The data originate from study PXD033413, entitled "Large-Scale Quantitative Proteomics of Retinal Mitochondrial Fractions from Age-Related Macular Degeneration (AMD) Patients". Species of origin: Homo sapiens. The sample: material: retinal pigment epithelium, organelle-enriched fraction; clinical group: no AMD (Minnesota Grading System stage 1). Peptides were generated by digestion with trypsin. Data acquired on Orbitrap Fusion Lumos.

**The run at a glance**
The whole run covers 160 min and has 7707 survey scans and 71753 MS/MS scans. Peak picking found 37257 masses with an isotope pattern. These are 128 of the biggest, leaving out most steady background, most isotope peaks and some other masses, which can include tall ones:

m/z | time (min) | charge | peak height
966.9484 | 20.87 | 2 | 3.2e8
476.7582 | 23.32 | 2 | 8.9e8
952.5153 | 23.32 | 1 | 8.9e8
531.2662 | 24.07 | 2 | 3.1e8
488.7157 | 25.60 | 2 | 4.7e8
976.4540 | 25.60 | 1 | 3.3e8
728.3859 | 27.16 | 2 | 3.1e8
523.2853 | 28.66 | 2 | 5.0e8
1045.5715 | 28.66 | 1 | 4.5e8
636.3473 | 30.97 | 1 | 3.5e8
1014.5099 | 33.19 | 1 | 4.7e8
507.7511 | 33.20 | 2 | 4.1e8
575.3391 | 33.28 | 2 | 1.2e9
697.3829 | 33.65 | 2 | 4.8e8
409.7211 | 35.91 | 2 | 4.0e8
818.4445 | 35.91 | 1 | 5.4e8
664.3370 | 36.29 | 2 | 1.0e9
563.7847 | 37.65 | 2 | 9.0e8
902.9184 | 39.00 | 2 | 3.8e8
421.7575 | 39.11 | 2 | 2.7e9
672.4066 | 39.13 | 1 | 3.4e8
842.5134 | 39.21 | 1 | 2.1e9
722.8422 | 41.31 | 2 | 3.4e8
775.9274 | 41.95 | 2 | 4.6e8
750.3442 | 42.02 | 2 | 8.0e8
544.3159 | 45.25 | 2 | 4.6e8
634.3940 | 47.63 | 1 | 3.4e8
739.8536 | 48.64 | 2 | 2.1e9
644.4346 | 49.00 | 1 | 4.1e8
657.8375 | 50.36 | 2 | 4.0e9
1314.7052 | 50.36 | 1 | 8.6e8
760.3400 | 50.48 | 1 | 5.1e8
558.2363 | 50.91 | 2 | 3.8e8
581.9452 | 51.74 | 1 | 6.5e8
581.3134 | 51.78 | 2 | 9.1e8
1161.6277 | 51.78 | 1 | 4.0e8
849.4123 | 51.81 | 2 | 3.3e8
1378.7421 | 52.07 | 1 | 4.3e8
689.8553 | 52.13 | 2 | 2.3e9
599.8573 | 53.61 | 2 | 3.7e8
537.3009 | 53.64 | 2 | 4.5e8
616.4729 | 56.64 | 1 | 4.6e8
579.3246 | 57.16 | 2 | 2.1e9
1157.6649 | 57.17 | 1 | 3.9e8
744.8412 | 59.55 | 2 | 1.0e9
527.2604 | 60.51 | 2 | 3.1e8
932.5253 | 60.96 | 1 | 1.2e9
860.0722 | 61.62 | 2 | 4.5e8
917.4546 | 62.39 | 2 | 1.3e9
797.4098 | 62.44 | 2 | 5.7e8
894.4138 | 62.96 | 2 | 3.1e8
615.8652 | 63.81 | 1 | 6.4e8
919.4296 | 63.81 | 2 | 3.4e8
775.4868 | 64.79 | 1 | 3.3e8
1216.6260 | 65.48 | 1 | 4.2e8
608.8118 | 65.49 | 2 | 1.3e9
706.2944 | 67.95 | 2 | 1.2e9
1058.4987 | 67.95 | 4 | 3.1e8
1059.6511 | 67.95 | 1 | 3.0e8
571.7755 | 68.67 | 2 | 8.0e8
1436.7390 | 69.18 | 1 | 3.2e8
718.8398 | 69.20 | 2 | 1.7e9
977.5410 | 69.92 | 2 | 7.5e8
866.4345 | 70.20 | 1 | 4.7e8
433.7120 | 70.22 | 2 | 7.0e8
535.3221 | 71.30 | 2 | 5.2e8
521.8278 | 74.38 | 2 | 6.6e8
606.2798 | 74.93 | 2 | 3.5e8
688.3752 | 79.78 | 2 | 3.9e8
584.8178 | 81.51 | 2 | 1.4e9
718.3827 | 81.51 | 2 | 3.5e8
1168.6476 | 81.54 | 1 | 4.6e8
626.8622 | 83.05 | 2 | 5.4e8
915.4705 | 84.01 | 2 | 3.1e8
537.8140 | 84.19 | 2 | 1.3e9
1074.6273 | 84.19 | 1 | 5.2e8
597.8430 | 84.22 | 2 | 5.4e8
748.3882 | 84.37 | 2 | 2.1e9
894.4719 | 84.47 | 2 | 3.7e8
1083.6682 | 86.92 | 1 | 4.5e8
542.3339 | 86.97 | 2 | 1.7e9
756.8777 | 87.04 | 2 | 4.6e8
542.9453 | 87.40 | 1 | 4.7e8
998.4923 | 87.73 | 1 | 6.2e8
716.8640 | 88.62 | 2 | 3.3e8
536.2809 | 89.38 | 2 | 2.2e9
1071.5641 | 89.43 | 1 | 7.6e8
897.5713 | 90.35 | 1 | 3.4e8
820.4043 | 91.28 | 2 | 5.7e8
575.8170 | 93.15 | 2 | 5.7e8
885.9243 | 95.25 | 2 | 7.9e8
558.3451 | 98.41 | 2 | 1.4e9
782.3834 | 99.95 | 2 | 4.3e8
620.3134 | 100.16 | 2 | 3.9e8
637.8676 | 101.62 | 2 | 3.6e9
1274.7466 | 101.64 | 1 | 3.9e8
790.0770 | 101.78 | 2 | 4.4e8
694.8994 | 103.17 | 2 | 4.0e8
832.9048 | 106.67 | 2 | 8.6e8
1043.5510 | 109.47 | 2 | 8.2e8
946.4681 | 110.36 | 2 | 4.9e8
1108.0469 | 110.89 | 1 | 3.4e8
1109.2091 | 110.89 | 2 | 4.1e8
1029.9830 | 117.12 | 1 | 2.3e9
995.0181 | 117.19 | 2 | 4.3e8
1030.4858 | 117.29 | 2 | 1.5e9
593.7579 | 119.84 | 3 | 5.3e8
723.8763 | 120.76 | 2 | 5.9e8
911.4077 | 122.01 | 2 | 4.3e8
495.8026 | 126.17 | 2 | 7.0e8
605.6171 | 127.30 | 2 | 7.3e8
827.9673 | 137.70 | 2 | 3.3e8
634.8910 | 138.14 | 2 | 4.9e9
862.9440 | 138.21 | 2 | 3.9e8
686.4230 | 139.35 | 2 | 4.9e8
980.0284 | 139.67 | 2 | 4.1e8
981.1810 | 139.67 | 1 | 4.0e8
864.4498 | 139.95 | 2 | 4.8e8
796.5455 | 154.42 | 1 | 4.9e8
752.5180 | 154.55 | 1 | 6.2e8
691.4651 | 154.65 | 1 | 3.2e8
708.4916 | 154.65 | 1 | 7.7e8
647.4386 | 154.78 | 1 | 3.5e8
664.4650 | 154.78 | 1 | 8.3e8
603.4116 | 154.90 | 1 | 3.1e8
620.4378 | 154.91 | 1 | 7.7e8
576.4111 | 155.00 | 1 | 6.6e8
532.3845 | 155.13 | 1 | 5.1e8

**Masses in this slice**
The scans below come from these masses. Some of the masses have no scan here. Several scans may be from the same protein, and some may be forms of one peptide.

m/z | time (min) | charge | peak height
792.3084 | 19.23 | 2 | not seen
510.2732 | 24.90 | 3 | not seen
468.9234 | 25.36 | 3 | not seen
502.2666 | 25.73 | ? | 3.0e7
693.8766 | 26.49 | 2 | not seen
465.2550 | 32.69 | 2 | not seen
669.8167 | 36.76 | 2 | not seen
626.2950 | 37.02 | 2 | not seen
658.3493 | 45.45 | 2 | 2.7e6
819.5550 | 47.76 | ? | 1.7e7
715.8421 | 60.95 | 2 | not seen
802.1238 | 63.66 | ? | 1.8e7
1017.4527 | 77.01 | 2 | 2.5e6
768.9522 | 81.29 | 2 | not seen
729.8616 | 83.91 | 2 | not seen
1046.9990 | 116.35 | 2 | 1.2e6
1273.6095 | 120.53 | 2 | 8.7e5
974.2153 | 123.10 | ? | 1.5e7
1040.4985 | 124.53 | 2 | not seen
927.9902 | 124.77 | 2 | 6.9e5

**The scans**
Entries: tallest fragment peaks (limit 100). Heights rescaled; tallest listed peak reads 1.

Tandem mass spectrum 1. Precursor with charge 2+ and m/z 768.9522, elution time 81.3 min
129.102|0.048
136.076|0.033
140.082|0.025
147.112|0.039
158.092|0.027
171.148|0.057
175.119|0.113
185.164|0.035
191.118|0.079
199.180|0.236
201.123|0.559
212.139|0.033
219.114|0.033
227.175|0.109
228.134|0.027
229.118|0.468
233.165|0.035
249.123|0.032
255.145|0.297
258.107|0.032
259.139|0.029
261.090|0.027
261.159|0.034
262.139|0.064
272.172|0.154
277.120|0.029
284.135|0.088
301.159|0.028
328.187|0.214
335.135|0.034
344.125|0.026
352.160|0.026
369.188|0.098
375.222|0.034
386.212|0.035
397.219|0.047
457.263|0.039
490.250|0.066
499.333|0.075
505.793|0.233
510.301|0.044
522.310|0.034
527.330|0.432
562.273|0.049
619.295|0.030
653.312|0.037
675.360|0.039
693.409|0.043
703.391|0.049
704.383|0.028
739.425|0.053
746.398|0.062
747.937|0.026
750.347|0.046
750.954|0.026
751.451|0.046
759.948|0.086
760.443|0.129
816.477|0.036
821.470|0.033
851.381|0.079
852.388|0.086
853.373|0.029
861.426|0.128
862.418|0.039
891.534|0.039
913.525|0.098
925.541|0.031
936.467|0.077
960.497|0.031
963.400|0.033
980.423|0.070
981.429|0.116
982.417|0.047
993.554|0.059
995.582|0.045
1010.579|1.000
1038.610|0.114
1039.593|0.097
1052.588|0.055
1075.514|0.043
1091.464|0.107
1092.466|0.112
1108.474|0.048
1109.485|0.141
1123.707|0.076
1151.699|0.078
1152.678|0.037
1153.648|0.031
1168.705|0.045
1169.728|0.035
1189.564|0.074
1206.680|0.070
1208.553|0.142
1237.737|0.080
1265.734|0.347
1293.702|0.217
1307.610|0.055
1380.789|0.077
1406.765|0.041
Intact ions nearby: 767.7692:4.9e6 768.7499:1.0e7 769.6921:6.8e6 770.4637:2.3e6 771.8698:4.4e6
Labelled peaks: 158.092 (y1-NH3) | 175.119 (y1) | 199.180 (a2) | 201.123 (LS internal) | 227.175 (b2) | 228.134 (LN internal) | 233.165 (FL-CO internal) | 255.145 (y2-NH3) | 261.159 (FL internal) | 272.172 (y2) | 301.159 (SGR internal) | 369.188 (y3-NH3) | 386.212 (y3) | 457.263 (y8++) | 499.333 (a5) | 505.793 (y9++) | 510.301 (b5-NH3) | 527.330 (b5) | 703.391 (y6) | 759.948 (precursor-H2O++) | 760.443 (precursor-NH3++) | 816.477 (y7) | 891.534 (b9) | 913.525 (y8) | 993.554 (y9-NH3) | 1010.579 (y9) | 1038.610 (b10) | 1151.699 (b11) | 1206.680 (y11-NH3) | 1237.737 (a12) | 1265.734 (b12) | 1293.702 (y12-NH3)
Possible peptides: {"ILSGRPPLGFLNPR": "99%"}
From: Tripeptidyl-peptidase 1 (TPP1, O14773)

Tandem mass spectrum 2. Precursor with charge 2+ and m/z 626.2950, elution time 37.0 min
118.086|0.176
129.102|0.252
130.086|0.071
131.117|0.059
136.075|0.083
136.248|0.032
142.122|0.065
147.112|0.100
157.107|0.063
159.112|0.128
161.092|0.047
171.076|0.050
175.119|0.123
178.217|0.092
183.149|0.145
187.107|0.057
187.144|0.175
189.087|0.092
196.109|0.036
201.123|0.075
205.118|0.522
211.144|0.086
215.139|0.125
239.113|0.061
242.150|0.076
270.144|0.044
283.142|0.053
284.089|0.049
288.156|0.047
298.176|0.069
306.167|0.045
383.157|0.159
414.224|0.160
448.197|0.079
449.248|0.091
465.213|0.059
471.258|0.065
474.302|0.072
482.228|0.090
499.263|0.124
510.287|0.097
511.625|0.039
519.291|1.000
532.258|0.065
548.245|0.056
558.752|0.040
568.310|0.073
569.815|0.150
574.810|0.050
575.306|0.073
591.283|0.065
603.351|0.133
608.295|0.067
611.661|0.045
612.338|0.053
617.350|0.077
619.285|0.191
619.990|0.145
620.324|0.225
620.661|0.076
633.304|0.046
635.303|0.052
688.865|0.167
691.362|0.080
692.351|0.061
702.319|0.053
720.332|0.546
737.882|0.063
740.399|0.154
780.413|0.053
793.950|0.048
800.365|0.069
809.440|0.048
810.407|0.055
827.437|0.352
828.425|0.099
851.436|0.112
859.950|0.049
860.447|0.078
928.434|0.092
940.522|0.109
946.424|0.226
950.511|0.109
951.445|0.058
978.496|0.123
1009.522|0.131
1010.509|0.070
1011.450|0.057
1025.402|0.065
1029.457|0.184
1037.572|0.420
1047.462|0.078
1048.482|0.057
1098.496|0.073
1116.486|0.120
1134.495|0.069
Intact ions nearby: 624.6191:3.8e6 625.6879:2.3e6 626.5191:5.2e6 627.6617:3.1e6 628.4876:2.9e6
Labelled peaks: 118.086 (y1) | 187.107 (y2-H2O) | 205.118 (y2) | 284.089 (b3) | 288.156 (y3-H2O) | 306.167 (y3) | 383.157 (b4) | 465.213 (b9-NH3++) | 482.228 (b5) | 532.258 (y5) | 558.752 (b11-H2O++) | 619.285 (b6) | 633.304 (y6) | 702.319 (b7-H2O) | 720.332 (b7) | 800.365 (b8-NH3) | 851.436 (y8-H2O) | 928.434 (b9-H2O) | 946.424 (b9) | 950.511 (y9-H2O) | 1029.457 (b10-H2O) | 1047.462 (b10) | 1116.486 (b11-H2O) | 1134.495 (b11)
Possible peptides: {"N(-nh3)GEVVHTPETSV": "70%"}
From: Monocarboxylate transporter 4 (SLC16A3, O15427), if the peptide is right

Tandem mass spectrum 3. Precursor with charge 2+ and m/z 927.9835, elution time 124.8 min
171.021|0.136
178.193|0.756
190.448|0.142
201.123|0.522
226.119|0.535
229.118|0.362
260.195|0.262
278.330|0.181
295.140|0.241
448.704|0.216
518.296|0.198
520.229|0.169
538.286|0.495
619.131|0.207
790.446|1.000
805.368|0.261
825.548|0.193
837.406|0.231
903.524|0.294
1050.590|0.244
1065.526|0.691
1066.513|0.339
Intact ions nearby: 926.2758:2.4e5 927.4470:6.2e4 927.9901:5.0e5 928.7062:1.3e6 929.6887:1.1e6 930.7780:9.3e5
Labelled peaks: 201.123 (a2) | 226.119 (PQ internal) | 229.118 (b2) | 260.195 (y2) | 518.296 (KEFL internal) | 790.446 (y7) | 805.368 (b7) | 903.524 (y8) | 1050.590 (y9) | 1065.526 (b9)
Possible peptides: {"DLFGDKEFLPQSAFLK": "90%"}
From: Lysosomal acid lipase/cholesteryl ester hydrolase (LIPA, P38571)

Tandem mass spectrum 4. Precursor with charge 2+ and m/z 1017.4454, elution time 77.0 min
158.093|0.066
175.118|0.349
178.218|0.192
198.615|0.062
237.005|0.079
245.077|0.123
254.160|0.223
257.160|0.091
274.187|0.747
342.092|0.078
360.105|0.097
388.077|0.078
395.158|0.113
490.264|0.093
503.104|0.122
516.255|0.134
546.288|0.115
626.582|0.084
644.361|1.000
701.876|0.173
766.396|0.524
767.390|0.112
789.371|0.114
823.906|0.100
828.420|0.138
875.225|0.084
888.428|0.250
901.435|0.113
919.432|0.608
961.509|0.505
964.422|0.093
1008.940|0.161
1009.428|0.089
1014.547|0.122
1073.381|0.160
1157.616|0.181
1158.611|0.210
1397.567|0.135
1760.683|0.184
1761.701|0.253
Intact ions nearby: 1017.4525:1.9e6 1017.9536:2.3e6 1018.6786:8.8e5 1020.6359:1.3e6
Labelled peaks: 158.093 (y1-NH3) | 175.118 (y1) | 245.077 (DE internal) | 254.160 (RP internal) | 257.160 (y2-NH3) | 274.187 (y2) | 342.092 (DED-H2O internal) | 360.105 (DED internal) | 388.077 (b3) | 490.264 (y4) | 503.104 (b4) | 644.361 (y11++) | 701.876 (y12++) | 766.396 (y13++) | 823.906 (y14++) | 888.428 (y15++) | 961.509 (y8) | 1008.940 (precursor-NH3++) | 1073.381 (b9) | 1157.616 (y10-NH3) | 1158.611 (y10-NH3 isotope) | 1397.567 (b12) | 1760.683 (b15) | 1761.701 (b15 isotope)
Possible peptides: {"C(pyrocam)DEDEDIGRPQVFSEVR": "75%"}
From: Cation-independent mannose-6-phosphate receptor (IGF2R, P11717), if the peptide is right

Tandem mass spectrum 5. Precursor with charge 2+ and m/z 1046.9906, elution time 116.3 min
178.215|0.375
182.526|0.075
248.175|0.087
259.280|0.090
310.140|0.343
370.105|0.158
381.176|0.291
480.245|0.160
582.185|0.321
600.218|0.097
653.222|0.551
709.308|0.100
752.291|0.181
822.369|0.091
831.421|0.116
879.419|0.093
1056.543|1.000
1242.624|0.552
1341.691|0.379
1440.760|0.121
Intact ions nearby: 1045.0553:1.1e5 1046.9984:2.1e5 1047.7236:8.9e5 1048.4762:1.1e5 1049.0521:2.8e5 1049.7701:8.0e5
Labelled peaks: 310.140 (PPD internal) | 370.105 (b3) | 381.176 (PPDA internal) | 480.245 (PPDAV internal) | 582.185 (b5) | 653.222 (b6) | 752.291 (b7) | 831.421 (y7) | 1056.543 (y9) | 1242.624 (y10) | 1341.691 (y11) | 1440.760 (y12)
Possible peptides: {"C(pyrocam)EPPDAVVWPQNVEQVSR": "40%"}
From: Probable D-lactate dehydrogenase, mitochondrial (LDHD, Q86WU2), if the peptide is right

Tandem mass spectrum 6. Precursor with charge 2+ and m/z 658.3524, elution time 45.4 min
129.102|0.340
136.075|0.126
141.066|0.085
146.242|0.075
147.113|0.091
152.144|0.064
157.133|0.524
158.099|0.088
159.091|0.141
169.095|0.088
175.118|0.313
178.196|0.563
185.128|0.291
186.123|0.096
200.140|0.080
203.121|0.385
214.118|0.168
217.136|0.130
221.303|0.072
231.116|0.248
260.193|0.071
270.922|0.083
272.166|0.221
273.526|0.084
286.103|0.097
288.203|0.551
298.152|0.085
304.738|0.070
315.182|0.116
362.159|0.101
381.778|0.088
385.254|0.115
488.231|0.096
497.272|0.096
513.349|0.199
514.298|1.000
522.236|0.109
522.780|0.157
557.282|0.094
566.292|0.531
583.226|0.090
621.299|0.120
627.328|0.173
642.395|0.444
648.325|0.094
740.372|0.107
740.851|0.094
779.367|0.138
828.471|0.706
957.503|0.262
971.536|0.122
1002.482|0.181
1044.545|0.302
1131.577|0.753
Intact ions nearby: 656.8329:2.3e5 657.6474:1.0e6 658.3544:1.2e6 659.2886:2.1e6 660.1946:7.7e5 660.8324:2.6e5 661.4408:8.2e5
Labelled peaks: 157.133 (a2) | 159.091 (imm. W) | 175.118 (y1) | 185.128 (b2) | 288.203 (y2) | 315.182 (WK internal) | 488.231 (b5) | 497.272 (y4-NH3) | 514.298 (y4) | 522.780 (y8++) | 557.282 (y9-H2O++) | 566.292 (y9++) | 642.395 (y5) | 828.471 (y6) | 1044.545 (y8) | 1131.577 (y9)
Possible peptides: {"ALSSEWKPEIR": "99%"}
From: Neural cell adhesion molecule 1 (NCAM1, P13591)

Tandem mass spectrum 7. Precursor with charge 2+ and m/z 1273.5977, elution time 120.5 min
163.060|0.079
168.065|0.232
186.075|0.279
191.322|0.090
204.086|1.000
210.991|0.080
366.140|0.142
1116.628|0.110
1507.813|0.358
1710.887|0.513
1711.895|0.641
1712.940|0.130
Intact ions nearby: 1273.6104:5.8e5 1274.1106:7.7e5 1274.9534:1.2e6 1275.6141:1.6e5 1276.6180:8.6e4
Labelled peaks: none
Possible peptides: none found

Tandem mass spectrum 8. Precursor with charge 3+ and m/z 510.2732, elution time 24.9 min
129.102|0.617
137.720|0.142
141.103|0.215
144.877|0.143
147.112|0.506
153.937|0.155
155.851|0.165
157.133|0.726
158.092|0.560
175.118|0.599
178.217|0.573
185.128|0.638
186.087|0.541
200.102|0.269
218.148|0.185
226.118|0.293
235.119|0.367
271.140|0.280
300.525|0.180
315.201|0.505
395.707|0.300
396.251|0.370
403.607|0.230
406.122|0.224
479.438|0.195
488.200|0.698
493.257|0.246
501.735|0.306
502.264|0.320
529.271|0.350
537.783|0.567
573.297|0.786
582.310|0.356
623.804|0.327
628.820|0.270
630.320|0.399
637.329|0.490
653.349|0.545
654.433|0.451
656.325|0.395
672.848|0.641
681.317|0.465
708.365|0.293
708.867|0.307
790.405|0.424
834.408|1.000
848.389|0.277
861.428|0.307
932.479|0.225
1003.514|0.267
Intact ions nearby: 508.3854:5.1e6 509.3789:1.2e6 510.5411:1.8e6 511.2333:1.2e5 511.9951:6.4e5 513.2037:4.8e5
Labelled peaks: 157.133 (a2) | 158.092 (y1-NH3) | 175.118 (y1) | 185.128 (b2) | 200.102 (AQ internal) | 271.140 (AAQ internal) | 395.707 (y7++) | 502.264 (y10++) | 529.271 (y11-NH3++) | 537.783 (y11++) | 573.297 (y12++) | 582.310 (y5) | 628.820 (y13-NH3++) | 637.329 (y13++) | 653.349 (y6) | 672.848 (y14++) | 708.365 (y15++) | 708.867 (y15++ isotope) | 790.405 (y7) | 932.479 (y9) | 1003.514 (y10)
Possible peptides: {"LAAQAAAAAHAAQAHR": "99%"}
From: Phosphatidylinositol 4-kinase type 2-alpha (PI4K2A, Q9BTU6)

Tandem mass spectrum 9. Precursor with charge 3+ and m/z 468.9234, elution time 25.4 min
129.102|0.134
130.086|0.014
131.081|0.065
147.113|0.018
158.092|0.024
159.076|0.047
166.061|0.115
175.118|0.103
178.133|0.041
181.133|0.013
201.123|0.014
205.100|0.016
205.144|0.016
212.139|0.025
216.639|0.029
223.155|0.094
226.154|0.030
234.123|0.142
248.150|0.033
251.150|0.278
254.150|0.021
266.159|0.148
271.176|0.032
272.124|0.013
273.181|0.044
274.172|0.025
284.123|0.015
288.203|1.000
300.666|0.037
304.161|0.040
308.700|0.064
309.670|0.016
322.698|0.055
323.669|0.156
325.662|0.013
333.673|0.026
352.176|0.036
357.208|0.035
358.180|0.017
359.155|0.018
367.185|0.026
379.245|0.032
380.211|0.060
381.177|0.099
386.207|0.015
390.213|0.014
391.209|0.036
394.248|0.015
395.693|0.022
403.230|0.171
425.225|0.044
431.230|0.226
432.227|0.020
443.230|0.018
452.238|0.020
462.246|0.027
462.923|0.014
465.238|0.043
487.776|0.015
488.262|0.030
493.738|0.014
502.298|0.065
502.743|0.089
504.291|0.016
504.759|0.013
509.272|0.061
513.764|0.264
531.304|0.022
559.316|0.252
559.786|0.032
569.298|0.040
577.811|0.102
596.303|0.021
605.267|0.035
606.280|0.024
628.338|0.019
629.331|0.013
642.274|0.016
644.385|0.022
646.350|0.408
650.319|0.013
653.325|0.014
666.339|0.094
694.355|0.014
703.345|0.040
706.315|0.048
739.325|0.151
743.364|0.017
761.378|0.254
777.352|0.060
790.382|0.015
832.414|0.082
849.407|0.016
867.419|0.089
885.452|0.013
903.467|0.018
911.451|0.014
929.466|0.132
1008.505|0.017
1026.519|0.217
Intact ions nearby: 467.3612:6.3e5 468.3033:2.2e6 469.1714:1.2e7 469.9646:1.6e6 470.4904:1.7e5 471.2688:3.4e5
Labelled peaks: 158.092 (y1-NH3) | 175.118 (y1) | 223.155 (a2) | 226.154 (KP internal) | 251.150 (b2) | 266.159 (HK internal) | 271.176 (y2-NH3) | 272.124 (GVD internal) | 284.123 (PAD internal) | 288.203 (y2) | 322.698 (b6++) | 359.155 (DSGV internal) | 379.245 (b3) | 380.211 (b7++) | 381.177 (PPAD internal) | 386.207 (y3-NH3) | 403.230 (y3) | 431.230 (y12+++) | 443.230 (b9-H2O++) | 452.238 (b9++) | 462.923 (precursor-H2O+++) | 465.238 (y9++) | 502.298 (y4) | 504.759 (y10-H2O++) | 513.764 (y10++) | 559.316 (y5) | 569.298 (y11-NH3++) | 577.811 (y11++) | 628.338 (y6-H2O) | 644.385 (b6) | 646.350 (y6) | 743.364 (y7-H2O) | 761.378 (y7) | 832.414 (y8) | 885.452 (b9-H2O) | 903.467 (b9) | 911.451 (y9-H2O) | 929.466 (y9) | 1008.505 (y10-H2O) | 1026.519 (y10)
Possible peptides: {"LHKPPADSGVDLR": "99%"}
From: Monocarboxylate transporter 4 (SLC16A3, O15427)

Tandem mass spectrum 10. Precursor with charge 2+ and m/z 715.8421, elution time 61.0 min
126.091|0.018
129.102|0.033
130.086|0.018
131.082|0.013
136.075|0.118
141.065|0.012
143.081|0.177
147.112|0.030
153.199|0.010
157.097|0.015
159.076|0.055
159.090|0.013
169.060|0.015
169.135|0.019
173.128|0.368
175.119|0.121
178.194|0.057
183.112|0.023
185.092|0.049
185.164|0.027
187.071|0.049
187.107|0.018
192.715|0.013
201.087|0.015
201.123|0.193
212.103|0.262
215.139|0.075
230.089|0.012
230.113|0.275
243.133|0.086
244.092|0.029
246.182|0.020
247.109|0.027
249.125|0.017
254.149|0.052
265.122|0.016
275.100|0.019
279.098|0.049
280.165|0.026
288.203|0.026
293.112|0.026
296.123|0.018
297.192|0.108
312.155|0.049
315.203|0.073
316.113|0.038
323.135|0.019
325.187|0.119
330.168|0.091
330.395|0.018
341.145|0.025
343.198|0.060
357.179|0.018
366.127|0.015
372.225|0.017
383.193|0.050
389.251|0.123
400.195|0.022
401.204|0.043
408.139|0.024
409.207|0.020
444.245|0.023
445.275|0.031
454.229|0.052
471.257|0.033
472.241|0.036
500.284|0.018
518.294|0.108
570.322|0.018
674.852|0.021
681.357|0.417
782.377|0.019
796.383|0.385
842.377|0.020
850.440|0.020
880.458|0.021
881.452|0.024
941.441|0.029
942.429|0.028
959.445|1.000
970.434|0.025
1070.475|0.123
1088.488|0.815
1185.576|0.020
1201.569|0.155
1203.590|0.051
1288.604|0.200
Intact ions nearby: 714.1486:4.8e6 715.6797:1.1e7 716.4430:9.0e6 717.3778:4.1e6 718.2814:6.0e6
Labelled peaks: 131.082 (AS-CO internal) | 136.075 (imm. Y) | 141.065 (AS-H2O internal) | 143.081 (b2) | 159.076 (AS internal) | 173.128 (SL-CO internal) | 175.119 (y1) | 183.112 (SL-H2O internal) | 201.123 (SL internal) | 212.103 (b3-H2O) | 215.139 (TI internal) | 230.113 (b3) | 243.133 (LE internal) | 275.100 (EY-H2O internal) | 279.098 (YD internal) | 288.203 (y2) | 293.112 (EY internal) | 312.155 (SLE-H2O internal) | 315.203 (a4) | 325.187 (b4-H2O) | 330.168 (SLE internal) | 343.198 (b4) | 372.225 (y3-NH3) | 389.251 (y3) | 401.204 (ASLE internal) | 408.139 (EYD internal) | 444.245 (a5) | 454.229 (b5-H2O) | 472.241 (b5) | 500.284 (y4-H2O) | 518.294 (y4) | 681.357 (y5) | 796.383 (y6) | 941.441 (y7-H2O) | 959.445 (y7) | 1070.475 (y8-H2O) | 1088.488 (y8) | 1201.569 (y9) | 1288.604 (y10)
Possible peptides: {"AASLEYDYETIR": "99%"}
From: Membrane-bound acylglycerophosphatidylinositol O-acyltransferase MBOAT7 (MBOAT7, Q96N66)

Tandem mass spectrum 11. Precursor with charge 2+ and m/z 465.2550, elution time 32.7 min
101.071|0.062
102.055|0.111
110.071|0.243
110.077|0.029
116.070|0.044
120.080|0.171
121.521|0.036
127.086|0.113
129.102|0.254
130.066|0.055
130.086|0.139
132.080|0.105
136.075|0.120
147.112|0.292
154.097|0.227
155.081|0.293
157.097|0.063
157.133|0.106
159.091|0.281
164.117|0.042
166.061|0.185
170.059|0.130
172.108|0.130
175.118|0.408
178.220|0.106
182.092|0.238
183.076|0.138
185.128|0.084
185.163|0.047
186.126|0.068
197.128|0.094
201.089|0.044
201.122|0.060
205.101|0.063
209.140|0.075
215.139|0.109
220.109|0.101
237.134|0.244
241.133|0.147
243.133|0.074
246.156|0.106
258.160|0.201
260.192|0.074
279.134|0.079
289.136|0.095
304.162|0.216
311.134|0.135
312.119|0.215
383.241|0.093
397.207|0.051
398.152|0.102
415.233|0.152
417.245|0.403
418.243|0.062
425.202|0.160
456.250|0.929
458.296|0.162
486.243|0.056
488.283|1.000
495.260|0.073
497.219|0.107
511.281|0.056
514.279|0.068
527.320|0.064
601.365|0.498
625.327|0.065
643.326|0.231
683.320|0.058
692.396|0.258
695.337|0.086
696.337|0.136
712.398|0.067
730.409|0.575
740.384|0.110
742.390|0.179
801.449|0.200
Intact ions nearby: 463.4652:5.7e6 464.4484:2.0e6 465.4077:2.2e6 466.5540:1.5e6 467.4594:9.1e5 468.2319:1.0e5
Labelled peaks: 101.071 (a1) | 102.055 (imm. E) | 157.133 (LA-CO internal) | 172.108 (a2) | 175.118 (y1) | 182.092 (b2-H2O) | 183.076 (b2-NH3) | 185.128 (LA internal) | 201.089 (AE internal) | 215.139 (EL-CO internal) | 243.133 (EL internal) | 304.162 (y2) | 311.134 (b3-H2O) | 312.119 (b3-NH3) | 417.245 (y3) | 425.202 (b4-NH3) | 456.250 (precursor-H2O++) | 488.283 (y4) | 495.260 (b5-H2O) | 601.365 (y5) | 712.398 (y6-H2O) | 730.409 (y6) | 801.449 (y7)
Possible peptides: {"QAELAIER": "99%"}
From: Phosphatidylinositol 4-kinase type 2-alpha (PI4K2A, Q9BTU6)

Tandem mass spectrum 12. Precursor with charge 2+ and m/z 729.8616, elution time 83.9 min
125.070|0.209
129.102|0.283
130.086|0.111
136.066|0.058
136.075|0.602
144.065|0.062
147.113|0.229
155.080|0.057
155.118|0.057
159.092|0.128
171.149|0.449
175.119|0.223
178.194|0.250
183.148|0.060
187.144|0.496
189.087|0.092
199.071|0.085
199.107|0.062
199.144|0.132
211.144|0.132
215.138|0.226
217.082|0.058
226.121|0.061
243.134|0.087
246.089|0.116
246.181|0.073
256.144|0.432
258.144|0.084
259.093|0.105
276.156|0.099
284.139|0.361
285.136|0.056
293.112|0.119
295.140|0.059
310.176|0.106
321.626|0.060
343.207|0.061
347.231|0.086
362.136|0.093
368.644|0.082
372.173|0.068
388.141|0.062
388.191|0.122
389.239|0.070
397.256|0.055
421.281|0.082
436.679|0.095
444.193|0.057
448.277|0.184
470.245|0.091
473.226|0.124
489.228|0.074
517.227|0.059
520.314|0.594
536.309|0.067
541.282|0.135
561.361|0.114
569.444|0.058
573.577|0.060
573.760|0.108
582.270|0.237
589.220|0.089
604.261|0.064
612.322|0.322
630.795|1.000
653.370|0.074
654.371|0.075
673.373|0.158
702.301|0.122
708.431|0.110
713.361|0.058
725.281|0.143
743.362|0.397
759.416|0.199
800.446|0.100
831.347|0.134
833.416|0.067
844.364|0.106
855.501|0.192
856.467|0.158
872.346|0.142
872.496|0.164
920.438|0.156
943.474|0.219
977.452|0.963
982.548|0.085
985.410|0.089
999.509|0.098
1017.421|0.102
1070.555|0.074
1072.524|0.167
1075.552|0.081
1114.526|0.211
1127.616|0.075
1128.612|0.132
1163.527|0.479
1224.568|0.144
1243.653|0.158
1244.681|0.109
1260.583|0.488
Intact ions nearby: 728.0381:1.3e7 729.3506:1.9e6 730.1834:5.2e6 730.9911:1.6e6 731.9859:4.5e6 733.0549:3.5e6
Labelled peaks: 129.102 (y1-H2O) | 130.086 (y1-NH3) | 147.113 (y1) | 159.092 (imm. W) | 171.149 (a2) | 199.144 (b2) | 258.144 (y2-H2O) | 276.156 (y2) | 389.239 (y3) | 489.228 (y8++) | 536.309 (y4) | 573.760 (y9-NH3++) | 582.270 (y9++) | 630.795 (y10++) | 673.373 (y5) | 725.281 (PWGSC(cam)H internal) | 920.438 (y7) | 977.452 (y8) | 1163.527 (y9) | 1260.583 (y10)
Possible peptides: {"VVPWGSC(cam)HFLEK": "99%"}
From: Signal peptide peptidase-like 2A (SPPL2A, Q8TCT8)

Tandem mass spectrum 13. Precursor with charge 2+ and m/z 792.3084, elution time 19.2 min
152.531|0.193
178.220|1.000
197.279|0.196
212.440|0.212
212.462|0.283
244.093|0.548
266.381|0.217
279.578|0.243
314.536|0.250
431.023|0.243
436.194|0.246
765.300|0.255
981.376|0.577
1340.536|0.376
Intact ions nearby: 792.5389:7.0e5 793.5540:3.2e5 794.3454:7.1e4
Labelled peaks: 244.093 (b2) | 436.194 (y3) | 765.300 (y6) | 981.376 (y8) | 1340.536 (y12)
Possible peptides: {"NESSNASEEEAC(cam)EK": "90%"}
From: Ran-binding protein 3 (RANBP3, Q9H6Z4)

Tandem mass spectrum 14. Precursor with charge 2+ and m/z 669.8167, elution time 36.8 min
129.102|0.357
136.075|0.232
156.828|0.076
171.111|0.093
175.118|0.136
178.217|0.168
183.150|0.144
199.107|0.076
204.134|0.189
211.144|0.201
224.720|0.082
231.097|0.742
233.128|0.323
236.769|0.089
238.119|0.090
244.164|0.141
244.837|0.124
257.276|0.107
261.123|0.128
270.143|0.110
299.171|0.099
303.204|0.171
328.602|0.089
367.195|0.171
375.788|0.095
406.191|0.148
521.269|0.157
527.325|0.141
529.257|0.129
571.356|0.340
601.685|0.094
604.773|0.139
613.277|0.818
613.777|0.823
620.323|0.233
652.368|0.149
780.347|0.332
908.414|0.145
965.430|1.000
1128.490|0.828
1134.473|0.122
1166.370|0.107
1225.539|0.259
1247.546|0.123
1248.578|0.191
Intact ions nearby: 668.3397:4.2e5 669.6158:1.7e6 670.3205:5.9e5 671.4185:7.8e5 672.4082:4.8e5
Labelled peaks: 136.075 (imm. Y) | 175.118 (y1) | 183.150 (a2) | 211.144 (b2) | 233.128 (PY-CO internal) | 261.123 (PY internal) | 406.191 (y3) | 604.773 (y10-NH3++) | 613.277 (y10++) | 613.777 (y10++ isotope) | 620.323 (y5) | 780.347 (y6) | 908.414 (y7) | 965.430 (y8) | 1128.490 (y9) | 1225.539 (y10)
Possible peptides: {"IPYGQC(cam)TIAC(cam)R": "99%"}
From: Signal peptide peptidase-like 2A (SPPL2A, Q8TCT8)

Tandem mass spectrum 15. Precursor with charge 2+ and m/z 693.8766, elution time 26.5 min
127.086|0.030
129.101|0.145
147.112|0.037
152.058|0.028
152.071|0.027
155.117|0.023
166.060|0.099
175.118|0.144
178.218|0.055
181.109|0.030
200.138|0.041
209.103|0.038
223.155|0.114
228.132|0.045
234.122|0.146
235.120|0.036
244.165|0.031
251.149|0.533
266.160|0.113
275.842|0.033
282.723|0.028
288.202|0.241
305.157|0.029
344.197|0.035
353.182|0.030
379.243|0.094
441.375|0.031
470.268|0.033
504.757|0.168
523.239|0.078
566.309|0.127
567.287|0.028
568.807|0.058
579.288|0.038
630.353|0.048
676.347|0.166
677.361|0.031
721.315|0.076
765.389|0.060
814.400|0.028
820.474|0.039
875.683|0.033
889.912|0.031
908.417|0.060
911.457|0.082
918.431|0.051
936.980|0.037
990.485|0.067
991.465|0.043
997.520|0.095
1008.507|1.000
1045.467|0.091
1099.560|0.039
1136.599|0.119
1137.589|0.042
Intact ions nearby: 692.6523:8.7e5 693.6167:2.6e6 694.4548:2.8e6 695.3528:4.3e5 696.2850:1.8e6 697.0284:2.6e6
Labelled peaks: 175.118 (y1) | 223.155 (a2) | 251.149 (b2) | 266.160 (HK internal) | 288.202 (y2) | 379.243 (b3) | 504.757 (y10++) | 568.807 (y11++) | 814.400 (y8) | 911.457 (y9) | 1008.507 (y10) | 1136.599 (y11)
Possible peptides: {"LHKPPAD(-h2o)SGVDLR": "40%", "LHKPPADSGVD(-h2o)LR": "35%", "LHKPPADS(-h2o)GVDLR": "15%"}
From: Monocarboxylate transporter 4 (SLC16A3, O15427)

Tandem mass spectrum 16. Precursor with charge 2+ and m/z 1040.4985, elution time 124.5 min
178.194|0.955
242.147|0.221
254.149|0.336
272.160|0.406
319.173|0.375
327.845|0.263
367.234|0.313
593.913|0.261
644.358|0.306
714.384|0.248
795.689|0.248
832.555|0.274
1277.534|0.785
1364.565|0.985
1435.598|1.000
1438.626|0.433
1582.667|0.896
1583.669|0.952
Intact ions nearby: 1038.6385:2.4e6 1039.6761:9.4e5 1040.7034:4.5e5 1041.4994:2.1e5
Labelled peaks: 254.149 (b3-H2O) | 272.160 (b3) | 319.173 (y3) | 367.234 (b4-H2O) | 1277.534 (y13) | 1364.565 (y14) | 1435.598 (y15) | 1582.667 (y16) | 1583.669 (y16 isotope)
Possible peptides: {"GLTLLFASGD(-h2o)SGAGC(cam)WSVSGR": "20%", "GLTLLFASGDS(-h2o)GAGC(cam)WSVSGR": "10%", "GLTLLFASGDSGAGC(cam)WS(-h2o)VSGR": "10%"}
From: Tripeptidyl-peptidase 1 (TPP1, O14773), if the peptide is right

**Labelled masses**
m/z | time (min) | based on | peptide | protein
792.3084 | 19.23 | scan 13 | NESSNASEEEAC(cam)EK | RANBP3
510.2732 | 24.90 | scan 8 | LAAQAAAAAHAAQAHR | PI4K2A
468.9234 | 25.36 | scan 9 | LHKPPADSGVDLR | SLC16A3
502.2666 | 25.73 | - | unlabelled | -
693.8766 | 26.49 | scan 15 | LHKPPAD(-h2o)SGVDLR (site uncertain) | SLC16A3
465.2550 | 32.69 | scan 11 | QAELAIER | PI4K2A
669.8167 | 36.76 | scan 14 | IPYGQC(cam)TIAC(cam)R | SPPL2A
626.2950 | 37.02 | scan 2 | N(-nh3)GEVVHTPETSV (uncertain) | SLC16A3, if the peptide is right
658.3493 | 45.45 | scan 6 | ALSSEWKPEIR | NCAM1
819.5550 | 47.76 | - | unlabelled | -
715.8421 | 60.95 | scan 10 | AASLEYDYETIR | MBOAT7
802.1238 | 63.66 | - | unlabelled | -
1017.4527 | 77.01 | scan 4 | C(pyrocam)DEDEDIGRPQVFSEVR (uncertain) | IGF2R, if the peptide is right
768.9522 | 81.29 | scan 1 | ILSGRPPLGFLNPR | TPP1
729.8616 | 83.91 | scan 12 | VVPWGSC(cam)HFLEK | SPPL2A
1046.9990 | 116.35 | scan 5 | C(pyrocam)EPPDAVVWPQNVEQVSR (only a guess) | LDHD, if the peptide is right
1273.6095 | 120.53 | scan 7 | unlabelled | -
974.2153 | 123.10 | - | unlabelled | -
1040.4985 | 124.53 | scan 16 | GLTLLFASGD(-h2o)SGAGC(cam)WSVSGR (only a guess) | TPP1, if the peptide is right
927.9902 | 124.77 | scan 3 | DLFGDKEFLPQSAFLK | LIPA

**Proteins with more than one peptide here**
- Scans 8 and 11: 2 peptides of Phosphatidylinositol 4-kinase type 2-alpha (PI4K2A, Q9BTU6). These scans cover residues 84-99 and 116-123 of its 479 residues.
- Scans 12 and 14: 2 peptides of Signal peptide peptidase-like 2A (SPPL2A, Q8TCT8). These scans cover residues 89-100 and 271-281 of its 520 residues.